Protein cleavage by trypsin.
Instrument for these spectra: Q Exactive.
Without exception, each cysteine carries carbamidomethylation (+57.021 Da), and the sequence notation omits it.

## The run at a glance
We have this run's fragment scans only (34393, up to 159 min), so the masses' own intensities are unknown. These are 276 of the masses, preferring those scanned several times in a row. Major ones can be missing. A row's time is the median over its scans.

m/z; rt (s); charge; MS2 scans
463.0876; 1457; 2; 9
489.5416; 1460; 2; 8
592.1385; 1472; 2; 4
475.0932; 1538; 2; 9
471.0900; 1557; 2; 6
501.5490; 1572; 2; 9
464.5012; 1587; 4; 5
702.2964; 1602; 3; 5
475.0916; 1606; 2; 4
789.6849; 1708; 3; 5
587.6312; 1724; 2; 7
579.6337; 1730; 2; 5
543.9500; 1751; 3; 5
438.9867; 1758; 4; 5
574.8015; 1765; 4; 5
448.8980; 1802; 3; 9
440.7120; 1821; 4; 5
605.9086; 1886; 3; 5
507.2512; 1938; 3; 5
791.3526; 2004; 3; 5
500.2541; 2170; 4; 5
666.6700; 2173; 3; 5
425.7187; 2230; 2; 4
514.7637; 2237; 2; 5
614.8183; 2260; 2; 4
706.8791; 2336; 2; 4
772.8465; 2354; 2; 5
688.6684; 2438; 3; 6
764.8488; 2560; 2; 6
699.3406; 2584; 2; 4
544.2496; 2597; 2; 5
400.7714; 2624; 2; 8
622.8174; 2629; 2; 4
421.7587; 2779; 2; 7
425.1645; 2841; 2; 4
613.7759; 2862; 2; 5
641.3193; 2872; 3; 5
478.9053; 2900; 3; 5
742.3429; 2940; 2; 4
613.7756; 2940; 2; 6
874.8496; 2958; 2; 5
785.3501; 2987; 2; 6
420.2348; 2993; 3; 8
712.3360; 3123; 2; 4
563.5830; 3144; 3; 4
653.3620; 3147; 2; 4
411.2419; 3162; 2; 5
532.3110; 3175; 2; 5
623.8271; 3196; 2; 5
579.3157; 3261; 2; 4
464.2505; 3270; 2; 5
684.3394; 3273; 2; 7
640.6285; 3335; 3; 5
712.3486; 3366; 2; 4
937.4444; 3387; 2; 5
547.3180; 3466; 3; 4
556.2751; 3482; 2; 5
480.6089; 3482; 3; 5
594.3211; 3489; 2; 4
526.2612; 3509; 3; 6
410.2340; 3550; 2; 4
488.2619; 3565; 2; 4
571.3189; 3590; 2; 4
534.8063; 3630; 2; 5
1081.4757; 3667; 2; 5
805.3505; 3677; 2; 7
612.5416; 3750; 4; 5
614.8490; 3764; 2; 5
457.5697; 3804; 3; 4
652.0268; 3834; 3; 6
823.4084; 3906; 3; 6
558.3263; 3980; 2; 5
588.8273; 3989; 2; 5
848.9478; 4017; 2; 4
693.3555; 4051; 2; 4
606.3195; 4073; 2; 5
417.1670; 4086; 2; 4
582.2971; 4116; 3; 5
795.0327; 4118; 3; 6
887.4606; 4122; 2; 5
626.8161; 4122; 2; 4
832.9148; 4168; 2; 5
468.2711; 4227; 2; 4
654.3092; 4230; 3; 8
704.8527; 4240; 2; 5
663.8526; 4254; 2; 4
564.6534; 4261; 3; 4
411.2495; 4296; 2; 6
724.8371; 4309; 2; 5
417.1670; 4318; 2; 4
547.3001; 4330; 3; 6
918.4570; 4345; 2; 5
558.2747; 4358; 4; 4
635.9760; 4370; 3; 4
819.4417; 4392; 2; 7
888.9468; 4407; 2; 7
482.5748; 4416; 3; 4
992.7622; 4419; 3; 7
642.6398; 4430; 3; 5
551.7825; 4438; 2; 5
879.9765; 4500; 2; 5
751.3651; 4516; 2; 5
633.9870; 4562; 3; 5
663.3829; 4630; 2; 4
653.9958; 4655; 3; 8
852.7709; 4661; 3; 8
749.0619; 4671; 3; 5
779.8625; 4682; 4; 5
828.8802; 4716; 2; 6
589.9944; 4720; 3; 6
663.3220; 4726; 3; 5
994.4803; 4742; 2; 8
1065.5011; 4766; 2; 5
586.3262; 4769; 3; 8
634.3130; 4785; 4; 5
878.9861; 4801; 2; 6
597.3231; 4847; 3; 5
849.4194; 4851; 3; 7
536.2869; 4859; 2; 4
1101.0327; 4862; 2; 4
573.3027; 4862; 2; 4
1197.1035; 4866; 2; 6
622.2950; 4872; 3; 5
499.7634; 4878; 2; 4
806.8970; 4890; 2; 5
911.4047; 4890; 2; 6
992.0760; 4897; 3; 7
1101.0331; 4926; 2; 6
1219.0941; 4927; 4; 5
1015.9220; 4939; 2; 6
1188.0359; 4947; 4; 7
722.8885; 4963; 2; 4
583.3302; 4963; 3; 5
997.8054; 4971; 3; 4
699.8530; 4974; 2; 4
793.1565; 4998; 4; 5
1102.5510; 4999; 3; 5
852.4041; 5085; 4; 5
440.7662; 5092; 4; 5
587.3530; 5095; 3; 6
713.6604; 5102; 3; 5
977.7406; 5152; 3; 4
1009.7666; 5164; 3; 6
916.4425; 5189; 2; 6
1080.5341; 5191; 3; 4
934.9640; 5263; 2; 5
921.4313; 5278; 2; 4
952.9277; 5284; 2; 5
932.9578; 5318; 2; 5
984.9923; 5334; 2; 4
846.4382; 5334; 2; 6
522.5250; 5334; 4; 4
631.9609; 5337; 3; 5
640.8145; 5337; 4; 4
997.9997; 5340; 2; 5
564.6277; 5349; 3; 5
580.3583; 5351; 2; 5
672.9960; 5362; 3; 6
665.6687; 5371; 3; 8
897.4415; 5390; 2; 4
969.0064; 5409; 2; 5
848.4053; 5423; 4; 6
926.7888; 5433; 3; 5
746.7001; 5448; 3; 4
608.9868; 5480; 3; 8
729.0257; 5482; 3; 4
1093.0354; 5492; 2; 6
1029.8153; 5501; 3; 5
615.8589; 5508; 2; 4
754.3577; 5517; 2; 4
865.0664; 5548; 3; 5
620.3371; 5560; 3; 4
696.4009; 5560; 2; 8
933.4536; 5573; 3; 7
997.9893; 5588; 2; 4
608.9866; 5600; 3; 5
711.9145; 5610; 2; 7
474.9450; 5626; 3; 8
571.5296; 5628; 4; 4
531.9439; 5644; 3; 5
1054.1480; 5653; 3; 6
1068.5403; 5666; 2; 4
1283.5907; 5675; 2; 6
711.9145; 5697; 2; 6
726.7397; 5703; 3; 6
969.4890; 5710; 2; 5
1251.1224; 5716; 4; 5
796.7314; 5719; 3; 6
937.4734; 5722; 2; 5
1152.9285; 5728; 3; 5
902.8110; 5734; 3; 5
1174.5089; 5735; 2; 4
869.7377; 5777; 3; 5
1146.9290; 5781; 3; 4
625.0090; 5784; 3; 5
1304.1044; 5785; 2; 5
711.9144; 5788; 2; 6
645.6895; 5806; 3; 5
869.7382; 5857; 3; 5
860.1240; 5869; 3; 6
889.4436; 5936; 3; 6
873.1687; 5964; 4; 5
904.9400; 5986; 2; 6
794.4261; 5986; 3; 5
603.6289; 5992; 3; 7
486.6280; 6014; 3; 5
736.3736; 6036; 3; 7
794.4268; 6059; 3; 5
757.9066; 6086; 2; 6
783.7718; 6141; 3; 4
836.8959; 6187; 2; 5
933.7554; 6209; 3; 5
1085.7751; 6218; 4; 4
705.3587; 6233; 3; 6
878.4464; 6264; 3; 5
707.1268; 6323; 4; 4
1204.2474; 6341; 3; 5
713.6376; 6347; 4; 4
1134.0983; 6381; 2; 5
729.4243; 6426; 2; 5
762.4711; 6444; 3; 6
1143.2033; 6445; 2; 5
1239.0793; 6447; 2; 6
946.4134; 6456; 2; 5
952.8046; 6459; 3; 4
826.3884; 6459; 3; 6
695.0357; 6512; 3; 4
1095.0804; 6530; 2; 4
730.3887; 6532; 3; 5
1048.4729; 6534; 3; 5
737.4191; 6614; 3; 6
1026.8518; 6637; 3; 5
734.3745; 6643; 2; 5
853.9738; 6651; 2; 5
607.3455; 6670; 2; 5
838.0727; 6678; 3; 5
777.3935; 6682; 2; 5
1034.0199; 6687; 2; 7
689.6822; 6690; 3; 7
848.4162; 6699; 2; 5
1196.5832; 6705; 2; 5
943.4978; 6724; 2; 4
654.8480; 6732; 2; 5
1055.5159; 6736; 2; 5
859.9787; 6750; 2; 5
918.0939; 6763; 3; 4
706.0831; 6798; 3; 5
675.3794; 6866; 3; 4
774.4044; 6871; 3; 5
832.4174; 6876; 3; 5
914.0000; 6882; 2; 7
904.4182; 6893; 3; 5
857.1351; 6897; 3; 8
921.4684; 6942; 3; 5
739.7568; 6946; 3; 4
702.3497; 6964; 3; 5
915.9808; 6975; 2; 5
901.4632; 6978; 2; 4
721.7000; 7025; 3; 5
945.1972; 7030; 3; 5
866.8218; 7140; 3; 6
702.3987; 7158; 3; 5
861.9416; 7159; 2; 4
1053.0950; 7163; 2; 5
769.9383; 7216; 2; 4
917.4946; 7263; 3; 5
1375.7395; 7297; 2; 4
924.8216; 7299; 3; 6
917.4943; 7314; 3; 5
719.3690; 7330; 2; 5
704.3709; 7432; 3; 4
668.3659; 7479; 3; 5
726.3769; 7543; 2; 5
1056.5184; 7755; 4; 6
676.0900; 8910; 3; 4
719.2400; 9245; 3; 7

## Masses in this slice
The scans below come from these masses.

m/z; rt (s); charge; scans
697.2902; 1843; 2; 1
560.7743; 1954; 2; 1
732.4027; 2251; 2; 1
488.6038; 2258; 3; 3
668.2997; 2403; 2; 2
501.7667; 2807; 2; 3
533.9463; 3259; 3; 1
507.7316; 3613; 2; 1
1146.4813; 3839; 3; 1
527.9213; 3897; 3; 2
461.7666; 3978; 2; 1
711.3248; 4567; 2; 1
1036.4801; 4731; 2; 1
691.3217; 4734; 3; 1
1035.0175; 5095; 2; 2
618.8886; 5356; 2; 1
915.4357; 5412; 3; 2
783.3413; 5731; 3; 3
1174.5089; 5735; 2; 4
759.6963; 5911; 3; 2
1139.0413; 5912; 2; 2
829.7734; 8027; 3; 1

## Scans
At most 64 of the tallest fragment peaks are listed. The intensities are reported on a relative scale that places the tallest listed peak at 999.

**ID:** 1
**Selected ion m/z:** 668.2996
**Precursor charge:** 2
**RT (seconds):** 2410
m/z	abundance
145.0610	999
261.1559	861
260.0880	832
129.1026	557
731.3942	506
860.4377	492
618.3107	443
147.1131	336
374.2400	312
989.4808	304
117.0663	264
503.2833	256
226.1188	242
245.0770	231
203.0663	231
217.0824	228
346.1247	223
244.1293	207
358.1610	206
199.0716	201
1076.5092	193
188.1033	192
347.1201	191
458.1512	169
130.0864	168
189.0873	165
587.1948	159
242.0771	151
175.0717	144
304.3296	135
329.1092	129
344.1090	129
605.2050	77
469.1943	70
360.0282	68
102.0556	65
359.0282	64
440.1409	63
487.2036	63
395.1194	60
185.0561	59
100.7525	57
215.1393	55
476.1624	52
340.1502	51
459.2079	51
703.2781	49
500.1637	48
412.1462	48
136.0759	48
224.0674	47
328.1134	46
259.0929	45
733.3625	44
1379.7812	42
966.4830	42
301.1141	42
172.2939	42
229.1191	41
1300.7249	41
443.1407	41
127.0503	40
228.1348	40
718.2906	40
Peak annotations: y1 +K 147.1131, y2 +N 261.1559, y3 +I 374.2400, y4 +E 503.2833, y5 +D 618.3107, y6 +I 731.3942, y7 +E 860.4377, y8 +E 989.4808, y9 +S 1076.5092, b2 +SG 145.0610, b3 +D 260.0880, b4 +S 347.1201, b5 +E 476.1624, b6 +E 605.2050, b7 +I 718.2906, y1-H2O 129.1026, y1-NH3 130.0864, y2-NH3 244.1293, b2-H2O 127.0503, b3-H2O 242.0771, b4-H2O 329.1092, b5-H2O 458.1512, b6-H2O 587.1948, a2 117.0663, int DS-CO 175.0717, int DS-H2O 185.0561, int SE-CO 189.0873, int SE-H2O 199.0716, int DS 203.0663, int SE 217.0824, int IN 228.1348, int ID 229.1191, int DE 245.0770, int EE 259.0929, int SEE-H2O 328.1134, int EID-H2O 340.1502, int SEE 346.1247, int EID 358.1610, int SEEI 459.2079, int EEID 487.2036, Imm-E 102.0556
Proposed peptide: SGDSEEIDEINK (99%)

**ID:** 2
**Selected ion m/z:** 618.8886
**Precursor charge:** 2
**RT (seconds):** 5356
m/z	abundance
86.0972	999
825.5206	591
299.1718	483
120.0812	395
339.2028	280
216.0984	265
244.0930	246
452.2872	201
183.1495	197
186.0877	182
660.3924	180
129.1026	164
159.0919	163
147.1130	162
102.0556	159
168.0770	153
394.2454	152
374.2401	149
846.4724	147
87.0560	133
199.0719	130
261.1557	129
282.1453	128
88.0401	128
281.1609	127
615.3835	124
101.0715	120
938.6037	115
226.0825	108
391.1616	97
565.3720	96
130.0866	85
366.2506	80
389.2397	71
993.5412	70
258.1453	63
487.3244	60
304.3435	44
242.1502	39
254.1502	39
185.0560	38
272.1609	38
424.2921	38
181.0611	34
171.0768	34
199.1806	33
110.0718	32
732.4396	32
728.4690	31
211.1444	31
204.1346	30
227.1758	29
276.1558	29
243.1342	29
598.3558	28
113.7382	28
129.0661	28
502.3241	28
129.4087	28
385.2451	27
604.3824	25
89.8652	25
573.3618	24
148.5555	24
Peak annotations: y1 +K 147.1130, y2 +G 204.1346, y3 +G 261.1557, y4 +L 374.2401, y5 +I 487.3244, y6 +Q 615.3835, y7 +I 728.4690, y8 +P 825.5206, y9 +L 938.6037, b2 +QG 186.0877, b3 +L 299.1718, y1-H2O 129.1026, y1-NH3 130.0866, y6-NH3 598.3558, b2-H2O 168.0770, b3-H2O 281.1609, b3-NH3 282.1453, b4-H2O 394.2454, b6-H2O 604.3824, b7-H2O 732.4396, a1 101.0715, int LP-CO 183.1495, int LL-CO 199.1806, int LP 211.1444, int LL 227.1758, int IQ 242.1502, int PIQ 339.2028, int LPIQ 452.2872, int PIQIL 565.3720, Imm-L/I 86.0972
Proposed peptide: QGLLPIQILGGK (99%)

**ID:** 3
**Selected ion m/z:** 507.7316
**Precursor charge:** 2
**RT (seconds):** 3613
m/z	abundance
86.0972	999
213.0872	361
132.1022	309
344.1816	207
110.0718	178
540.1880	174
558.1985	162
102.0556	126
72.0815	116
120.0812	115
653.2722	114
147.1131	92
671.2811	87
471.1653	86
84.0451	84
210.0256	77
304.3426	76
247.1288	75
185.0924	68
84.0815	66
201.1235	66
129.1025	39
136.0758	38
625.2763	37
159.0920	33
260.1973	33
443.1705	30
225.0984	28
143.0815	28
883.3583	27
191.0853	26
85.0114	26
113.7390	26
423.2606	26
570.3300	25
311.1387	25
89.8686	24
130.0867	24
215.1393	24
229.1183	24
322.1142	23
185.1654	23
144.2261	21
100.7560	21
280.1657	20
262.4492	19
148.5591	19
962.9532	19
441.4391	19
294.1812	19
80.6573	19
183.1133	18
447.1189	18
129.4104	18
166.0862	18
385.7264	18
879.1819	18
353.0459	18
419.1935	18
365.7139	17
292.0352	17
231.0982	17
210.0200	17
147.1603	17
Peak annotations: y1 +L 132.1022, y2 +D 247.1288, y3 +P 344.1816, b4 471.1653, b5 +S 558.1985, b6 +I 671.2811, b8 +PD 883.3583, y2-H2O 229.1183, b5-H2O 540.1880, b6-H2O 653.2722, a2 191.0853, a4 443.1705, int SI-H2O 183.1133, int PD-CO 185.0924, int SI 201.1235, int PD 213.0872, int HS 225.0984, Imm-L/I 86.0972, Imm-H 110.0718
Proposed peptide: SMDHSIPDL (85%)

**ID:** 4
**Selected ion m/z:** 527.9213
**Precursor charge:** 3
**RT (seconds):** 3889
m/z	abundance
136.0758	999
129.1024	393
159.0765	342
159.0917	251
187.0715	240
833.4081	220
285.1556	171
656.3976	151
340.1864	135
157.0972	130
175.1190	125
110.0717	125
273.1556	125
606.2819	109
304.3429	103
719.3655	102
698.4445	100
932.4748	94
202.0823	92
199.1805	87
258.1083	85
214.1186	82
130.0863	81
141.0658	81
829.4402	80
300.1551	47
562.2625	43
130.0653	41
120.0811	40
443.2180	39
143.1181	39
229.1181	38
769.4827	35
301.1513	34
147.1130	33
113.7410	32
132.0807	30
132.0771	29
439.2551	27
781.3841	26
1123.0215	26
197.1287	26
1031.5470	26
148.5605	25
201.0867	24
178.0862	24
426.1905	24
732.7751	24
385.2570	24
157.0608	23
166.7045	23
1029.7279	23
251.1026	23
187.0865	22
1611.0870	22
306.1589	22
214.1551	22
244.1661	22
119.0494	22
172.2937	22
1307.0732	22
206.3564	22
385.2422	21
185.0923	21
Peak annotations: y1 +R 175.1190, y2 +M 306.1589, y3 +H 443.2180, y4 +Y 606.2819, y5 +L 719.3655, y6 +N 833.4081, y7 +V 932.4748, y8 +V 1031.5470, b2 +DA 187.0715, y3-NH3 426.1905, a2 159.0765, int GV-CO 129.1024, int GV 157.0972, int SGG 202.0823, int VN 214.1186, int YS 251.1026, int SGGV 301.1513, Imm-H 110.0717, Imm-Y 136.0758
Proposed peptide: DAYSGGVVNLYHMR (99%)

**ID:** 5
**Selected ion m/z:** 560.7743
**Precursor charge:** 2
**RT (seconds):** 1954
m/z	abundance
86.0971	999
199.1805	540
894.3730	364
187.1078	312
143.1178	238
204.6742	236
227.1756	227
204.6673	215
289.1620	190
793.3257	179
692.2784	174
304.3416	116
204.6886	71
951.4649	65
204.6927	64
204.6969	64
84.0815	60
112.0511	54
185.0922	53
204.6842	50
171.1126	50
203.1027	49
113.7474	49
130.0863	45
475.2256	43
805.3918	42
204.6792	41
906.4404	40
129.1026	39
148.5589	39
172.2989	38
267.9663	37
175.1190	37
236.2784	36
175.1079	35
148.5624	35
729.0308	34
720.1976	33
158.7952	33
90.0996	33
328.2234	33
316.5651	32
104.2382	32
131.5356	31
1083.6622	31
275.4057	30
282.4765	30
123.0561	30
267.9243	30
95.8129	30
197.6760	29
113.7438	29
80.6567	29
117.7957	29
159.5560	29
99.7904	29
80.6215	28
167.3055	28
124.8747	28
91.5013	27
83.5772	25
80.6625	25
Peak annotations: y1 +R 175.1190, y3 +GG 289.1620, y5 +AD 475.2256, y7 +GC 692.2784, y8 +T 793.3257, y9 +T 894.3730, b2 +LL 227.1756, b3 +T 328.2234, a2 199.1805, int TT-CO 175.1079, int TT-H2O 185.0922, int TT 203.1027, Imm-L/I 86.0971
Proposed peptide: LLTTGCADGGR (99%)

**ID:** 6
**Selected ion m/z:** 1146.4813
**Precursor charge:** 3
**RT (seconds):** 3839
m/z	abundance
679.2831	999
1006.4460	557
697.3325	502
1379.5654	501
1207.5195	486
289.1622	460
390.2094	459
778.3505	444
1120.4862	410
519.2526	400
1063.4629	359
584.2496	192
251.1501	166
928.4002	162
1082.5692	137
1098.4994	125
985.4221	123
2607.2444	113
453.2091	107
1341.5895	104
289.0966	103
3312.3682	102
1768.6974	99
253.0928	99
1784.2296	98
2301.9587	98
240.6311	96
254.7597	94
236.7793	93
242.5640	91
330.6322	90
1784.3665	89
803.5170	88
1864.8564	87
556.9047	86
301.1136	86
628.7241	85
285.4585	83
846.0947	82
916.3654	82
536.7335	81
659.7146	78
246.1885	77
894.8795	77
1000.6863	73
Peak annotations: y3 +GGR 289.1622, y4 +T 390.2094, y5 +E 519.2526, y6 +C 679.2831, y7 +V 778.3505, y9 +PM 1006.4460, y10 +G 1063.4629, y11 +G 1120.4862, y12 +S 1207.5195, y14 +GD 1379.5654, b2 +IH 251.1501, b4 +DS 453.2091, b5 +M 584.2496, b6 +I 697.3325, b8 +CA 928.4002, b9 +G 985.4221, b10 +L 1098.4994, b12 +DQ 1341.5895, int HD 253.0928, int CQ 289.0966, int DQG 301.1136
Proposed peptide: IHDSMICAGLDQGGIDSCQGDSGGPMVCETGGR (75%)

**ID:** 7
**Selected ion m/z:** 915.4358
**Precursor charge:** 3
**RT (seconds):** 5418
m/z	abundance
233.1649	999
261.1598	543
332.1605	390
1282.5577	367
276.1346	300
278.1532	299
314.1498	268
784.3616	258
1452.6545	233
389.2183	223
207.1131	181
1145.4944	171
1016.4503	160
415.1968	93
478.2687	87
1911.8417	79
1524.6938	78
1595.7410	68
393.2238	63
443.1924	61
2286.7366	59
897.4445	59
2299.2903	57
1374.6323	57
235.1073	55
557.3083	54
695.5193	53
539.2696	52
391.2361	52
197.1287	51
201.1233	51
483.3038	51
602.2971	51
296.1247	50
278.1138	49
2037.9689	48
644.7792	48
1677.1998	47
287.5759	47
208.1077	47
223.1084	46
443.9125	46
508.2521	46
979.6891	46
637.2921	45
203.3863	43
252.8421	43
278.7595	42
Peak annotations: y2 +MK 278.1532, y3 +I 391.2361, y4 +S 478.2687, y8 1016.4503, y9 +E 1145.4944, y10 +H 1282.5577, y12 +GI 1452.6545, y17 1911.8417, b2 +LF 261.1598, b3 +Q 389.2183, a2 233.1649, int SI 201.1233, int SF-CO 207.1131, int SF 235.1073, int FQ 276.1346, int YN 278.1138, int PSF-H2O 314.1498, int PSF 332.1605
Proposed peptide: LFQPSFLGMEAAGIHETCYNSIMK (90%)

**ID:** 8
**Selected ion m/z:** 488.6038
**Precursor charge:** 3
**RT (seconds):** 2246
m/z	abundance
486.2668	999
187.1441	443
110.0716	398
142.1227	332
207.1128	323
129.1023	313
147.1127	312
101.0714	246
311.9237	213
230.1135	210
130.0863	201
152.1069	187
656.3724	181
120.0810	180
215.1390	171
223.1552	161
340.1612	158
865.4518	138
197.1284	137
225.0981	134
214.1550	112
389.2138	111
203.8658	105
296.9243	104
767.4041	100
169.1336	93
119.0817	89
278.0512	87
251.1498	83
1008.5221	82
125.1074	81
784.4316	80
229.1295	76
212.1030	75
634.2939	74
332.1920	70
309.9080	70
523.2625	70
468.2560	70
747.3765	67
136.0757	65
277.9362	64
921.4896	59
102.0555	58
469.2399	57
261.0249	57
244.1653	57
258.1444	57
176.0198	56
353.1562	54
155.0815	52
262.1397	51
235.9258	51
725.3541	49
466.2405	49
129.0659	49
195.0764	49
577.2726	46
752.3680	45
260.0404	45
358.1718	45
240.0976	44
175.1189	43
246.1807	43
Peak annotations: y1 +K 147.1127, y3 +GQ 332.1920, y4 +G 389.2138, y5 +P 486.2668, y7 +GI 656.3724, y8 +Q 784.4316, y9 +H 921.4896, y10 +S 1008.5221, b2 +LT 215.1390, b8 865.4518, y1-H2O 129.1023, y1-NH3 130.0863, y2-NH3 258.1444, y5-NH3 469.2399, y8-NH3 767.4041, b2-H2O 197.1284, a2 187.1441, int PG 155.0815, int PGG 212.1030, int SH 225.0981, int TQ 230.1135, int PGGQ 340.1612, int SHQ 353.1562, int QISH 466.2405, Imm-Q 101.0714, Imm-H 110.0716
Proposed peptide: LTQISHQGIPGGQK (99%)

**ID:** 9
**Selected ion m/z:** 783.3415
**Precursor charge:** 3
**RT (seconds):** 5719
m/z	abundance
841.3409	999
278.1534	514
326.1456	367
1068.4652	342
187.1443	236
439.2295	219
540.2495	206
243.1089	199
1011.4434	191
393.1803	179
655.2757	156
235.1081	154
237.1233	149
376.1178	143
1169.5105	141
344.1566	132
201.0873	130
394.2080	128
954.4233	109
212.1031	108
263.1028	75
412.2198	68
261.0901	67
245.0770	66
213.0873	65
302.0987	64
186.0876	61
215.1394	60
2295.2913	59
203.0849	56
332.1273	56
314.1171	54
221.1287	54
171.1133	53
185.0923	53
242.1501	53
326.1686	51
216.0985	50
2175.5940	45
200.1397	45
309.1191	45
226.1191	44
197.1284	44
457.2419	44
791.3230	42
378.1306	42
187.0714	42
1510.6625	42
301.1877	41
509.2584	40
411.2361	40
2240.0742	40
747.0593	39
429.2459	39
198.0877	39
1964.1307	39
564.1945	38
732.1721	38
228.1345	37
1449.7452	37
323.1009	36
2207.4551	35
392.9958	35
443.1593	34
Peak annotations: y2 +MK 278.1534, y3 +D 393.1803, y4 +F 540.2495, y5 +D 655.2757, y7 +GE 841.3409, y8 +L 954.4233, y9 +G 1011.4434, y10 +G 1068.4652, y11 +T 1169.5105, b3 +GGQ 243.1089, b4 +T 344.1566, b5 +I 457.2419, b4-H2O 326.1456, b5-H2O 439.2295, a5 429.2459, int GL 171.1133, int GQ 186.0876, int GE 187.0714, int TI-CO 187.1443, int TI-H2O 197.1284, int TGG-H2O 198.0877, int EA 201.0873, int AM 203.0849, int TI 215.1394, int TGG 216.0985, int GGL 228.1345, int DF-CO 235.1081, int ED 245.0770, int ME 261.0901, int DF 263.1028, int GED 302.0987, int EAM-H2O 314.1171, int EAM 332.1273, int MED 376.1178, int DFD 378.1306
Proposed peptide: GGQTIEAMEDFTGGLGEDFDMK (99%)

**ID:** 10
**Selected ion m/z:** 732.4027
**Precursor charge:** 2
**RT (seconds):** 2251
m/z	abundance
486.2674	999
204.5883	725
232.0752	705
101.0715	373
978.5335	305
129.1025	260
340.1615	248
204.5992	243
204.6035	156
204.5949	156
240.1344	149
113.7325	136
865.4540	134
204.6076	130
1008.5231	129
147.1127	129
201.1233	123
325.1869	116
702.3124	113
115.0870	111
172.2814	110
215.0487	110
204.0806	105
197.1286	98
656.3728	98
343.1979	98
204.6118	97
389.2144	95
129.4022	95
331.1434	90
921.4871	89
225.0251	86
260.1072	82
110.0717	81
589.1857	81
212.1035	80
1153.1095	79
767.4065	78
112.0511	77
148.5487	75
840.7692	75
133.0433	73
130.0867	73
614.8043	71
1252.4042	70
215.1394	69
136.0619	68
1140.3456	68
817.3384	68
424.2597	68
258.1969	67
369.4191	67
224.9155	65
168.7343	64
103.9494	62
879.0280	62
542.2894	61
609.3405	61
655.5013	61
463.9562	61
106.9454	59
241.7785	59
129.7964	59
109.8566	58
The same neutral mass as scan 8, at another charge and at about the same time. Recurring here: scan 8's b2, b8, y1, y4, y5, y7, y9 and y10.
Peak annotations: y1 +K 147.1127, y4 +GGQ 389.2144, y5 +P 486.2674, y7 +GI 656.3728, y9 +HQ 921.4871, y10 +S 1008.5231, b2 +LT 215.1394, b3 +Q 343.1979, b8 865.4540, b9 +I 978.5335, y1-H2O 129.1025, y1-NH3 130.0867, y8-NH3 767.4065, b2-H2O 197.1286, b3-H2O 325.1869, int PGG 212.1035, int PGGQ 340.1615, Imm-Q 101.0715, Imm-H 110.0717
Proposed peptide: LTQISHQGIPGGQK (99%)

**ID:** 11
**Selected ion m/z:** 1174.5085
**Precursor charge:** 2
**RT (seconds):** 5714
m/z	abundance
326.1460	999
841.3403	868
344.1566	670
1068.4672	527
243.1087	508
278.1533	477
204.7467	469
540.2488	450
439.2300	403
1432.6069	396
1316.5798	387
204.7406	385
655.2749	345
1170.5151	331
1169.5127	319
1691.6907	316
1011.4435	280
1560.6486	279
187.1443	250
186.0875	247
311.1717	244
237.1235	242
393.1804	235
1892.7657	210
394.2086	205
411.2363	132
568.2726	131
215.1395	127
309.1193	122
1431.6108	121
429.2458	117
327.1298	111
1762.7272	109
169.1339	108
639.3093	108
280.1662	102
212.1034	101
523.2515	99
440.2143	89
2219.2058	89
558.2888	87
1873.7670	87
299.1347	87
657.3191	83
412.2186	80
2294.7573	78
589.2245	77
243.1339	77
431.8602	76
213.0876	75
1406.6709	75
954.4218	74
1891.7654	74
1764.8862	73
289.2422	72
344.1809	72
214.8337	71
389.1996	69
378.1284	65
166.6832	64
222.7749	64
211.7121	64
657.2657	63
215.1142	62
The same neutral mass as scan 9, at another charge and at about the same time. Shared peaks include scan 9's y3, y4, y5, y7, y8, y9, y10 and y11.
Peak annotations: y2 +MK 278.1533, y3 +D 393.1804, y4 +F 540.2488, y5 +D 655.2749, y7 +GE 841.3403, y8 +L 954.4218, y9 +G 1011.4435, y10 +G 1068.4672, y11 +T 1169.5127, y12 +F 1316.5798, y13 +D 1431.6108, y14 +E 1560.6486, y15 +M 1691.6907, y16 +A 1762.7272, y17 +E 1891.7654, b3 +GGQ 243.1087, b4 +T 344.1566, b7 +IEA 657.3191, y17-H2O 1873.7670, b4-H2O 326.1460, b4-NH3 327.1298, b5-H2O 439.2300, b5-NH3 440.2143, b6-H2O 568.2726, b7-H2O 639.3093, a3 215.1142, int GQ 186.0875, int TI-CO 187.1443, int TI 215.1395, int IE 243.1339, int TIE 344.1809, int DFD 378.1284, y11 13C 1170.5151
Proposed peptide: GGQTIEAMEDFTGGLGEDFDMK (99%)

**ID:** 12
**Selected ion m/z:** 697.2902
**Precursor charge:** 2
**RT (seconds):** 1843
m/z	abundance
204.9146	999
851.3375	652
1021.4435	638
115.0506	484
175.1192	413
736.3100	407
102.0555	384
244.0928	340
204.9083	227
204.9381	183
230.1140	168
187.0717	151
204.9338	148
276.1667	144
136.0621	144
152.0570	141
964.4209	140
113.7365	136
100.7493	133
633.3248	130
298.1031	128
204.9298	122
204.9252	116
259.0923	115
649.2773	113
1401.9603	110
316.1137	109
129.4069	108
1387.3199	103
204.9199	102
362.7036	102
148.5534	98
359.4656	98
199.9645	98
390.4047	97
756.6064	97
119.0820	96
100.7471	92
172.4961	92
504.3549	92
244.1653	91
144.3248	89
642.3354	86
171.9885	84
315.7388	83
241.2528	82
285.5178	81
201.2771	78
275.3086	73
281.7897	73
Peak annotations: y1 +R 175.1192, y2 +T 276.1667, y5 +DEE 649.2773, y6 +S 736.3100, y7 +D 851.3375, y8 +L 964.4209, y9 +G 1021.4435, b2 +GG 115.0506, b3 +E 244.0928, int GEE-H2O 298.1031, int GEE 316.1137, Imm-E 102.0555
Proposed peptide: GGEEGLDSDEETR (99%)

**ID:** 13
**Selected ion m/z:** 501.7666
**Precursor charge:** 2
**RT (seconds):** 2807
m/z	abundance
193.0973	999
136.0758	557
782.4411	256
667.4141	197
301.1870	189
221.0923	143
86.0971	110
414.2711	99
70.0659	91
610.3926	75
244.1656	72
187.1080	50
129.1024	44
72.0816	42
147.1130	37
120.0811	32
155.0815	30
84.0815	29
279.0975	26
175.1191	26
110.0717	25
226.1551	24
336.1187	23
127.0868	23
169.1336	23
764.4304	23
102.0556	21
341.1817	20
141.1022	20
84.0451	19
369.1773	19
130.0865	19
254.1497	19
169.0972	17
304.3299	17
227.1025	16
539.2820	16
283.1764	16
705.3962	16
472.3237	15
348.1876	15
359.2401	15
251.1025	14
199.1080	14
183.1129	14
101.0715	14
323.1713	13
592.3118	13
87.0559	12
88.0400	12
Peak annotations: y1 +K 147.1130, y2 +P 244.1656, y3 +G 301.1870, y4 +L 414.2711, y6 +PV 610.3926, y7 +G 667.4141, y8 +D 782.4411, b2 +GY 221.0923, b3 +D 336.1187, y1-H2O 129.1024, y1-NH3 130.0865, y2-H2O 226.1551, y3-H2O 283.1764, y8-H2O 764.4304, a2 193.0973, int GP-CO 127.0868, int GP 155.0815, int YD-CO 251.1025, int GPV 254.1497, int YD 279.0975, int DGPV 369.1773, Imm-P 70.0659, Imm-V 72.0816, Imm-K-NH3 84.0815, Imm-L/I 86.0971, Imm-D 88.0400, Imm-Y 136.0758
Proposed peptide: GYDGPVLGPK (99%)

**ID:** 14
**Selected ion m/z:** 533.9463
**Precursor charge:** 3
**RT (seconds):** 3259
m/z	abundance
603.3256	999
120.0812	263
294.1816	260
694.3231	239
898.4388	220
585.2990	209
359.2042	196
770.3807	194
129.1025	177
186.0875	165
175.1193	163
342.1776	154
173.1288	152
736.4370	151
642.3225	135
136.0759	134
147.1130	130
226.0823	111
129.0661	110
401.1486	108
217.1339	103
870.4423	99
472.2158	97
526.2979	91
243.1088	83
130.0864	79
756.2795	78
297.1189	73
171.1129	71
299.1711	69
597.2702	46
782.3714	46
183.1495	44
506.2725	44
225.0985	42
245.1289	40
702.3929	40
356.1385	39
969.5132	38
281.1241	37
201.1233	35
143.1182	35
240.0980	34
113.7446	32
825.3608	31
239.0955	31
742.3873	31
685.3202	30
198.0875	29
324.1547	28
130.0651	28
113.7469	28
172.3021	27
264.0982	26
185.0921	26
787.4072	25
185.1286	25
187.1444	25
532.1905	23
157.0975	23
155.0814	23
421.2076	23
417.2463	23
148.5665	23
Peak annotations: y1 +R 175.1193, y3 +PS 359.2042, y4 +F 506.2725, y5 +P 603.3256, y6 +V 702.3929, b4 472.2158, b5 +L 585.2990, b6 +G 642.3225, b7 +Q 770.3807, b8 +Q 898.4388, y3-NH3 342.1776, a7 742.3873, a8 870.4423, int LG-CO 143.1182, int PS-CO 157.0975, int LG 171.1129, int PS 185.0921, int GQ 186.0875, int PF-CO 217.1339, int PF 245.1289, int LGQ 299.1711, Imm-F 120.0812
Proposed peptide: ARDELGQQVPFPSR (99%)

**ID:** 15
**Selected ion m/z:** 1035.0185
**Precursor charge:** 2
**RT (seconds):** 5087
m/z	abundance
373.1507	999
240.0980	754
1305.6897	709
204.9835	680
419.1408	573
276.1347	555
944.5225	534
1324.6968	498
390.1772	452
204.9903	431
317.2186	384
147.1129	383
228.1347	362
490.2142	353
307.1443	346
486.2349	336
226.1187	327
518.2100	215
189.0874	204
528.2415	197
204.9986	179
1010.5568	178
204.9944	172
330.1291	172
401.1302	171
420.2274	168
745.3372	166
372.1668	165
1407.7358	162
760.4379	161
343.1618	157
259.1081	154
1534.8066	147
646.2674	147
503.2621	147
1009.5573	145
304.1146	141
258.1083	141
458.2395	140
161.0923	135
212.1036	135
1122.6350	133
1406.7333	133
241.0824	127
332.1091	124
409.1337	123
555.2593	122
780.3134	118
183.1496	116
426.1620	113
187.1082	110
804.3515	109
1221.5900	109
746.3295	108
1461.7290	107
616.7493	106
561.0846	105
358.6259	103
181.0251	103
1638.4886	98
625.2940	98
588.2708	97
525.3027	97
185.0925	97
Peak annotations: y1 +K 147.1129, y3 +AV 317.2186, y9 1009.5573, y10 +I 1122.6350, y12 +SD 1324.6968, b2 +ST 189.0874, b3 +D 304.1146, b4 +D 419.1408, b5 +V 518.2100, b6 +Q 646.2674, b7 +V 745.3372, y13-NH3 1406.7333, y14-NH3 1534.8066, b4-H2O 401.1302, a2 161.0923, a5 490.2142, int DDV 330.1291, int TDD 332.1091, int DVQ 343.1618, y9 13C 1010.5568, y13-NH3 13C 1407.7358
Proposed peptide: STDDVQVSDISLTDYIAVK (99%)

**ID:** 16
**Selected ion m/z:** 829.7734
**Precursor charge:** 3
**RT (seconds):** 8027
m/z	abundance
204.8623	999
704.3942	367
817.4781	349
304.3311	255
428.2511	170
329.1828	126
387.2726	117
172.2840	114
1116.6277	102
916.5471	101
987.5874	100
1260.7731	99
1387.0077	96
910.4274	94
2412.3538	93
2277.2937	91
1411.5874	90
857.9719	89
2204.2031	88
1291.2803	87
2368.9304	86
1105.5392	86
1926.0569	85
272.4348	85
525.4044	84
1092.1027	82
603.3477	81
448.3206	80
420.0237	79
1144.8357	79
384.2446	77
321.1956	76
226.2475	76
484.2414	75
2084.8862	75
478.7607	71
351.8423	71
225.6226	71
Peak annotations: y3 +VLR 387.2726, y5 +TD 603.3477, y6 +T 704.3942, y7 +I 817.4781, y8 +V 916.5471, y9 +A 987.5874, y10 +E 1116.6277, b4 329.1828, b5 +V 428.2511
Proposed peptide: GSALVILAEGAEEMEAVITTDVLR (90%)

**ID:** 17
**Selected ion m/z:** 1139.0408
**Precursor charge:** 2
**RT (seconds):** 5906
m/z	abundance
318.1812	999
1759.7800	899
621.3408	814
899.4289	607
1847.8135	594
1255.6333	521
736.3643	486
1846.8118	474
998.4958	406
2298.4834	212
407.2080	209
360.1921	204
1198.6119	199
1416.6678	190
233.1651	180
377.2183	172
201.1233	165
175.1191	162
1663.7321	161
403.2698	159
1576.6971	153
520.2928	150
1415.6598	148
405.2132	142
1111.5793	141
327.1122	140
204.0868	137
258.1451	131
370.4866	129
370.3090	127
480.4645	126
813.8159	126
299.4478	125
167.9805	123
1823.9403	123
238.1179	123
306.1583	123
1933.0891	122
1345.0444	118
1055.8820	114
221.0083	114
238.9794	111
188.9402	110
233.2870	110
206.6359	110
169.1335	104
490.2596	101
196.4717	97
Peak annotations: y1 +R 175.1191, y2 +M 306.1583, y3 +T 407.2080, y4 +L 520.2928, y5 +T 621.3408, y6 +D 736.3643, y7 +Y 899.4289, y8 +V 998.4958, y9 +L 1111.5793, y10 +S 1198.6119, y11 +G 1255.6333, y12 +C 1415.6598, y15 +PSC 1759.7800, y16 +S 1846.8118, b3 +LGF 318.1812, int IS 201.1233, int GSL 258.1451, int GFIS 405.2132, y12 13C 1416.6678, y16 13C 1847.8135
Proposed peptide: LGFISPSCCGSLVYDTLTMR (99%)

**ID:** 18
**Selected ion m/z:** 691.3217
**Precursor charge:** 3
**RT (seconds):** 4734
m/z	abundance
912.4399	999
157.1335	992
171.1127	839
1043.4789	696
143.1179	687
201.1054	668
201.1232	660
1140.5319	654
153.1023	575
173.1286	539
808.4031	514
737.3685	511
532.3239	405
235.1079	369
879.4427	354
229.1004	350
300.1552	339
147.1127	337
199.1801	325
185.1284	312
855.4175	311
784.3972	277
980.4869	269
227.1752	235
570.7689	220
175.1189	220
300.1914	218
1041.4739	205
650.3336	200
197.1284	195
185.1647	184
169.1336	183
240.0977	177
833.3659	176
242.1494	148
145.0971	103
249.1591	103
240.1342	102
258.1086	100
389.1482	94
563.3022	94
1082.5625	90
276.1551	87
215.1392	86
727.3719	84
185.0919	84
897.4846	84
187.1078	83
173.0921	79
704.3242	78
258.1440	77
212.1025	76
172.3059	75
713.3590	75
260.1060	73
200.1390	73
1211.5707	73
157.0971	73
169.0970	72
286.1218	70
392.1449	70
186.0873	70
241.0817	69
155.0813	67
Peak annotations: y1 +K 147.1127, y2 +E 276.1551, y5 +SSL 563.3022, y6 +S 650.3336, y7 +S 737.3685, y8 +A 808.4031, y9 +A 879.4427, y10 +T 980.4869, b2 +AL 185.1284, b3 +D 300.1552, b6 +FEQ 704.3242, b7 +E 833.3659, y2-H2O 258.1440, a2 157.1335, int QEM 389.1482, int DFE 392.1449
Proposed peptide: ALDFEQEMQTAASSSSLEK (99%)

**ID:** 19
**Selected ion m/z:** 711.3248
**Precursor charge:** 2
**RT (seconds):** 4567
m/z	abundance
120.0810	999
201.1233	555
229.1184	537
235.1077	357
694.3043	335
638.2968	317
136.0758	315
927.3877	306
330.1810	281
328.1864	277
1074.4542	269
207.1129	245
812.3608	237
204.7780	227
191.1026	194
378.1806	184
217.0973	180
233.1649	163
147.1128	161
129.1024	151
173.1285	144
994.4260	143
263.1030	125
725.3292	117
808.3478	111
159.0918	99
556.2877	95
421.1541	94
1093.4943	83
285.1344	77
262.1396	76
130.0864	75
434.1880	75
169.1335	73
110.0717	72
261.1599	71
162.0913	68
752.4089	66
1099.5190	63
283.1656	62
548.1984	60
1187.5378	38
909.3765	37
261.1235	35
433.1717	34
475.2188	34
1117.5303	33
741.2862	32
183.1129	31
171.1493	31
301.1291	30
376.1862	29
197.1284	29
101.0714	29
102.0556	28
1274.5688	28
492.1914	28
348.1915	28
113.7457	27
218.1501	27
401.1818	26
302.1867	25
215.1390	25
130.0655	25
Peak annotations: y1 +K 147.1128, y2 +A 218.1501, y3 +C 378.1806, y5 +PY 638.2968, y6 +S 725.3292, y7 +S 812.3608, y8 +D 927.3877, y9 +F 1074.4542, y10 +L 1187.5378, y11 +S 1274.5688, b2 +FS 235.1077, b3 +L 348.1915, y1-H2O 129.1024, y1-NH3 130.0864, y2-NH3 201.1233, y8-H2O 909.3765, b2-H2O 217.0973, b3-H2O 330.1810, a2 207.1129, int LF-CO 233.1649, int PY 261.1235, int LF 261.1599, int FD 263.1030, int LFD 376.1862, int PYC 421.1541, int PYCA 492.1914, Imm-F 120.0810, Imm-Y 136.0758
Proposed peptide: FSLFDSSPYCAK (99%)

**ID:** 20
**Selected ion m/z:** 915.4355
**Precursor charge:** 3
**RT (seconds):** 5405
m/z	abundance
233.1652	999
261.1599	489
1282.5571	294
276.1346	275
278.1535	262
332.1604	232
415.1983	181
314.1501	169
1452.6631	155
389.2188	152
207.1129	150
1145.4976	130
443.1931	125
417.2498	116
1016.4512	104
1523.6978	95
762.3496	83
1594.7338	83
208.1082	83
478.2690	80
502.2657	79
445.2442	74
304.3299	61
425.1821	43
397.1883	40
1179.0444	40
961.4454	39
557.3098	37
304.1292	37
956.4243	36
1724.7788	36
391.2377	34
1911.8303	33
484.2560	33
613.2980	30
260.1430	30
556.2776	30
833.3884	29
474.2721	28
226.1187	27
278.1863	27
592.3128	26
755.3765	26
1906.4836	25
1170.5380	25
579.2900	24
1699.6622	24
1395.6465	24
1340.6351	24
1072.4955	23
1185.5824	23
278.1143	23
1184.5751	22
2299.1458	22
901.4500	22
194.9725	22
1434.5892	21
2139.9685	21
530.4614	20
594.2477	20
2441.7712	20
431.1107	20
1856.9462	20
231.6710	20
Same precursor as scan 7 and at about the same time. Shared peaks include scan 7's y2, y3, y4, y8, y9, y10, y12 and y17.
Peak annotations: y2 +MK 278.1535, y3 +I 391.2377, y4 +S 478.2690, y5 +N 592.3128, y6 +Y 755.3765, y8 +TC 1016.4512, y9 +E 1145.4976, y10 +H 1282.5571, y11 +I 1395.6465, y12 +G 1452.6631, y13 +A 1523.6978, y13²⁺ 762.3496, y14 +A 1594.7338, y17 +GME 1911.8303, y17²⁺ 956.4243, b2 +LF 261.1599, b3 +Q 389.2188, y2-H2O 260.1430, b5-NH3 556.2776, a2 233.1652, int QP 226.1187, int FQ 276.1346, int YN 278.1143, int PSF-H2O 314.1501, int PSF 332.1604, int PSFL 445.2442, int PSFLG 502.2657
Proposed peptide: LFQPSFLGMEAAGIHETCYNSIMK (99%)

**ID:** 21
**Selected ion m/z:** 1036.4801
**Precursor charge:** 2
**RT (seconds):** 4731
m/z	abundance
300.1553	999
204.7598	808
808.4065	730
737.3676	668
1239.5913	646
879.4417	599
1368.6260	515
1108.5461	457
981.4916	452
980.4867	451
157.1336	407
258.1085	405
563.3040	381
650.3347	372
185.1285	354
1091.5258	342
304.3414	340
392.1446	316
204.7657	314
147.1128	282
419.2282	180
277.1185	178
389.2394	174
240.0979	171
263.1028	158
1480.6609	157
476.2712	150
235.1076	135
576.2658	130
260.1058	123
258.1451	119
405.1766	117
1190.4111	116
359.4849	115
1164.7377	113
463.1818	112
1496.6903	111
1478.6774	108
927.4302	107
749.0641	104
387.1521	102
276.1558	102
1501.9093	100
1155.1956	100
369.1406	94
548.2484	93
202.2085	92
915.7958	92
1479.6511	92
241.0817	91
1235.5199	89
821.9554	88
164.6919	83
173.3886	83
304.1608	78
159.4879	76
Same neutral mass as scan 18, at another charge and at about the same time. Shared peaks include that scan's y1, y2, y5, y6, y7, y8, y9 and y10.
Peak annotations: y1 +K 147.1128, y2 +E 276.1558, y3 +L 389.2394, y4 +S 476.2712, y5 +S 563.3040, y6 +S 650.3347, y7 +S 737.3676, y8 +A 808.4065, y9 +A 879.4417, y10 +T 980.4867, y11 +Q 1108.5461, y12 +M 1239.5913, y13 +E 1368.6260, y14 +Q 1496.6903, b2 +AL 185.1285, b3 +D 300.1553, b5 +FE 576.2658, y2-H2O 258.1451, y11-NH3 1091.5258, y14-H2O 1478.6774, y14-NH3 1479.6511, a2 157.1336, int DF-CO 235.1076, int EQ-H2O 240.0979, int EQ 258.1085, int MQ 260.1058, int DF 263.1028, int FE 277.1185, int EQE-H2O 369.1406, int EQE 387.1521, int DFE 392.1446, int FEQ 405.1766, y10 13C 981.4916, y14-NH3 13C 1480.6609
Proposed peptide: ALDFEQEMQTAASSSSLEK (99%)

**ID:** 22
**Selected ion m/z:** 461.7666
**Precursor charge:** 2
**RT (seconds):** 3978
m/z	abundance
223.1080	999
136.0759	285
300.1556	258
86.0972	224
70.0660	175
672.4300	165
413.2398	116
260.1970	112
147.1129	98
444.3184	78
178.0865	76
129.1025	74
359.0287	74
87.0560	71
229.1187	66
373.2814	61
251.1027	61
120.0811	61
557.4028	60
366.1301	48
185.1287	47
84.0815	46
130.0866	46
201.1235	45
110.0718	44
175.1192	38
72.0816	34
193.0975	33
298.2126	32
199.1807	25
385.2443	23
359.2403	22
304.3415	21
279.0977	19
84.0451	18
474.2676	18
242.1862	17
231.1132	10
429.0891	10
Peak annotations: y1 +K 147.1129, y2 +L 260.1970, y3 +L 373.2814, y4 +A 444.3184, y5 +I 557.4028, y6 +D 672.4300, b2 +SY 251.1027, b3 +D 366.1301, y1-H2O 129.1025, y1-NH3 130.0866, y2-H2O 242.1862, a2 223.1080, int IA 185.1287, int DI-CO 201.1235, int DI 229.1187, int YD 279.0977, int IAL 298.2126, int DIA 300.1556, int DIAL 413.2398, Imm-K-NH3 84.0815, Imm-L/I 86.0972, Imm-Y 136.0759
Proposed peptide: SYDIALLK (99%)

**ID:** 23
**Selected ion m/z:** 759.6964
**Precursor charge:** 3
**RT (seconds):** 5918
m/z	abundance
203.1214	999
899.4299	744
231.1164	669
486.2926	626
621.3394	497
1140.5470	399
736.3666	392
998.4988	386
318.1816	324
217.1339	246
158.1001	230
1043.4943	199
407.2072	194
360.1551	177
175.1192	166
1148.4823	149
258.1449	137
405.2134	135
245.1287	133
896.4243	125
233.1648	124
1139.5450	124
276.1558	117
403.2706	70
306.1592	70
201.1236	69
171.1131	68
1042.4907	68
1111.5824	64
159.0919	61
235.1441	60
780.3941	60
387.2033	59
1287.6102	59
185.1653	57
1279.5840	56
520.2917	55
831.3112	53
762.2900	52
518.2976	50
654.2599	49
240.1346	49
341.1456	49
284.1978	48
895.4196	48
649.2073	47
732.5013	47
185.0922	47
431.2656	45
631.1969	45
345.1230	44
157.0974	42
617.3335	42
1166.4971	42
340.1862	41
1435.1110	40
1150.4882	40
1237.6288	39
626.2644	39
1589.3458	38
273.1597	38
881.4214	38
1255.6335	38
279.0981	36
Same neutral mass as scan 17, at another charge and at about the same time. The peaks in common include scan 17's y3, y4, y5, y6, y7, y8, y9 and y11.
Peak annotations: y1 +R 175.1192, y2 +M 306.1592, y3 +T 407.2072, y4 +L 520.2917, y5 +T 621.3394, y6 +D 736.3666, y7 +Y 899.4299, y8 +V 998.4988, y9 +L 1111.5824, y11 +GS 1255.6335, b2 +LG 171.1131, b3 +F 318.1816, b4 +I 431.2656, b5 +S 518.2976, b11 1166.4971, b12 +L 1279.5840, y7-H2O 881.4214, y11-H2O 1237.6288, b11-H2O 1148.4823, a4 403.2706, int GSL-H2O 240.1346, int GSL 258.1449, int PSC 345.1230, int GFIS 405.2134, int PSCCGS 649.2073
Proposed peptide: LGFISPSCCGSLVYDTLTMR (99%)
Likely also present: MVFPFDYMPIEK [z=2] - b2 231.1164, y2 276.1558, y4 486.2926, y5 617.3335, y6 780.3941, y7 895.4196, y8 1042.4907, y9 1139.5450

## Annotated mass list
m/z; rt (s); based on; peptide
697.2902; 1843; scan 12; GGEEGLDSDEETR
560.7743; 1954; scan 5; LLTTGCADGGR
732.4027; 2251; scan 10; LTQISHQGIPGGQK
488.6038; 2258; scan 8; LTQISHQGIPGGQK
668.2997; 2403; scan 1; SGDSEEIDEINK
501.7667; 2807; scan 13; GYDGPVLGPK
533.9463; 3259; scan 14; ARDELGQQVPFPSR
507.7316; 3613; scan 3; SMDHSIPDL
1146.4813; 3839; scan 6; IHDSMICAGLDQGGIDSCQGDSGGPMVCETGGR (uncertain)
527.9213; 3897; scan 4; DAYSGGVVNLYHMR
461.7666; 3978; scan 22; SYDIALLK
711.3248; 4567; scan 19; FSLFDSSPYCAK
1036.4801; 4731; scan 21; ALDFEQEMQTAASSSSLEK
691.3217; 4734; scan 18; ALDFEQEMQTAASSSSLEK
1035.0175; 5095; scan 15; STDDVQVSDISLTDYIAVK
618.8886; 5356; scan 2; QGLLPIQILGGK
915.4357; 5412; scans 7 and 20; LFQPSFLGMEAAGIHETCYNSIMK
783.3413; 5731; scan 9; GGQTIEAMEDFTGGLGEDFDMK
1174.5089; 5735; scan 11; GGQTIEAMEDFTGGLGEDFDMK
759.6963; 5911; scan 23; LGFISPSCCGSLVYDTLTMR
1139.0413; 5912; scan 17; LGFISPSCCGSLVYDTLTMR
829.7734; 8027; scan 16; GSALVILAEGAEEMEAVITTDVLR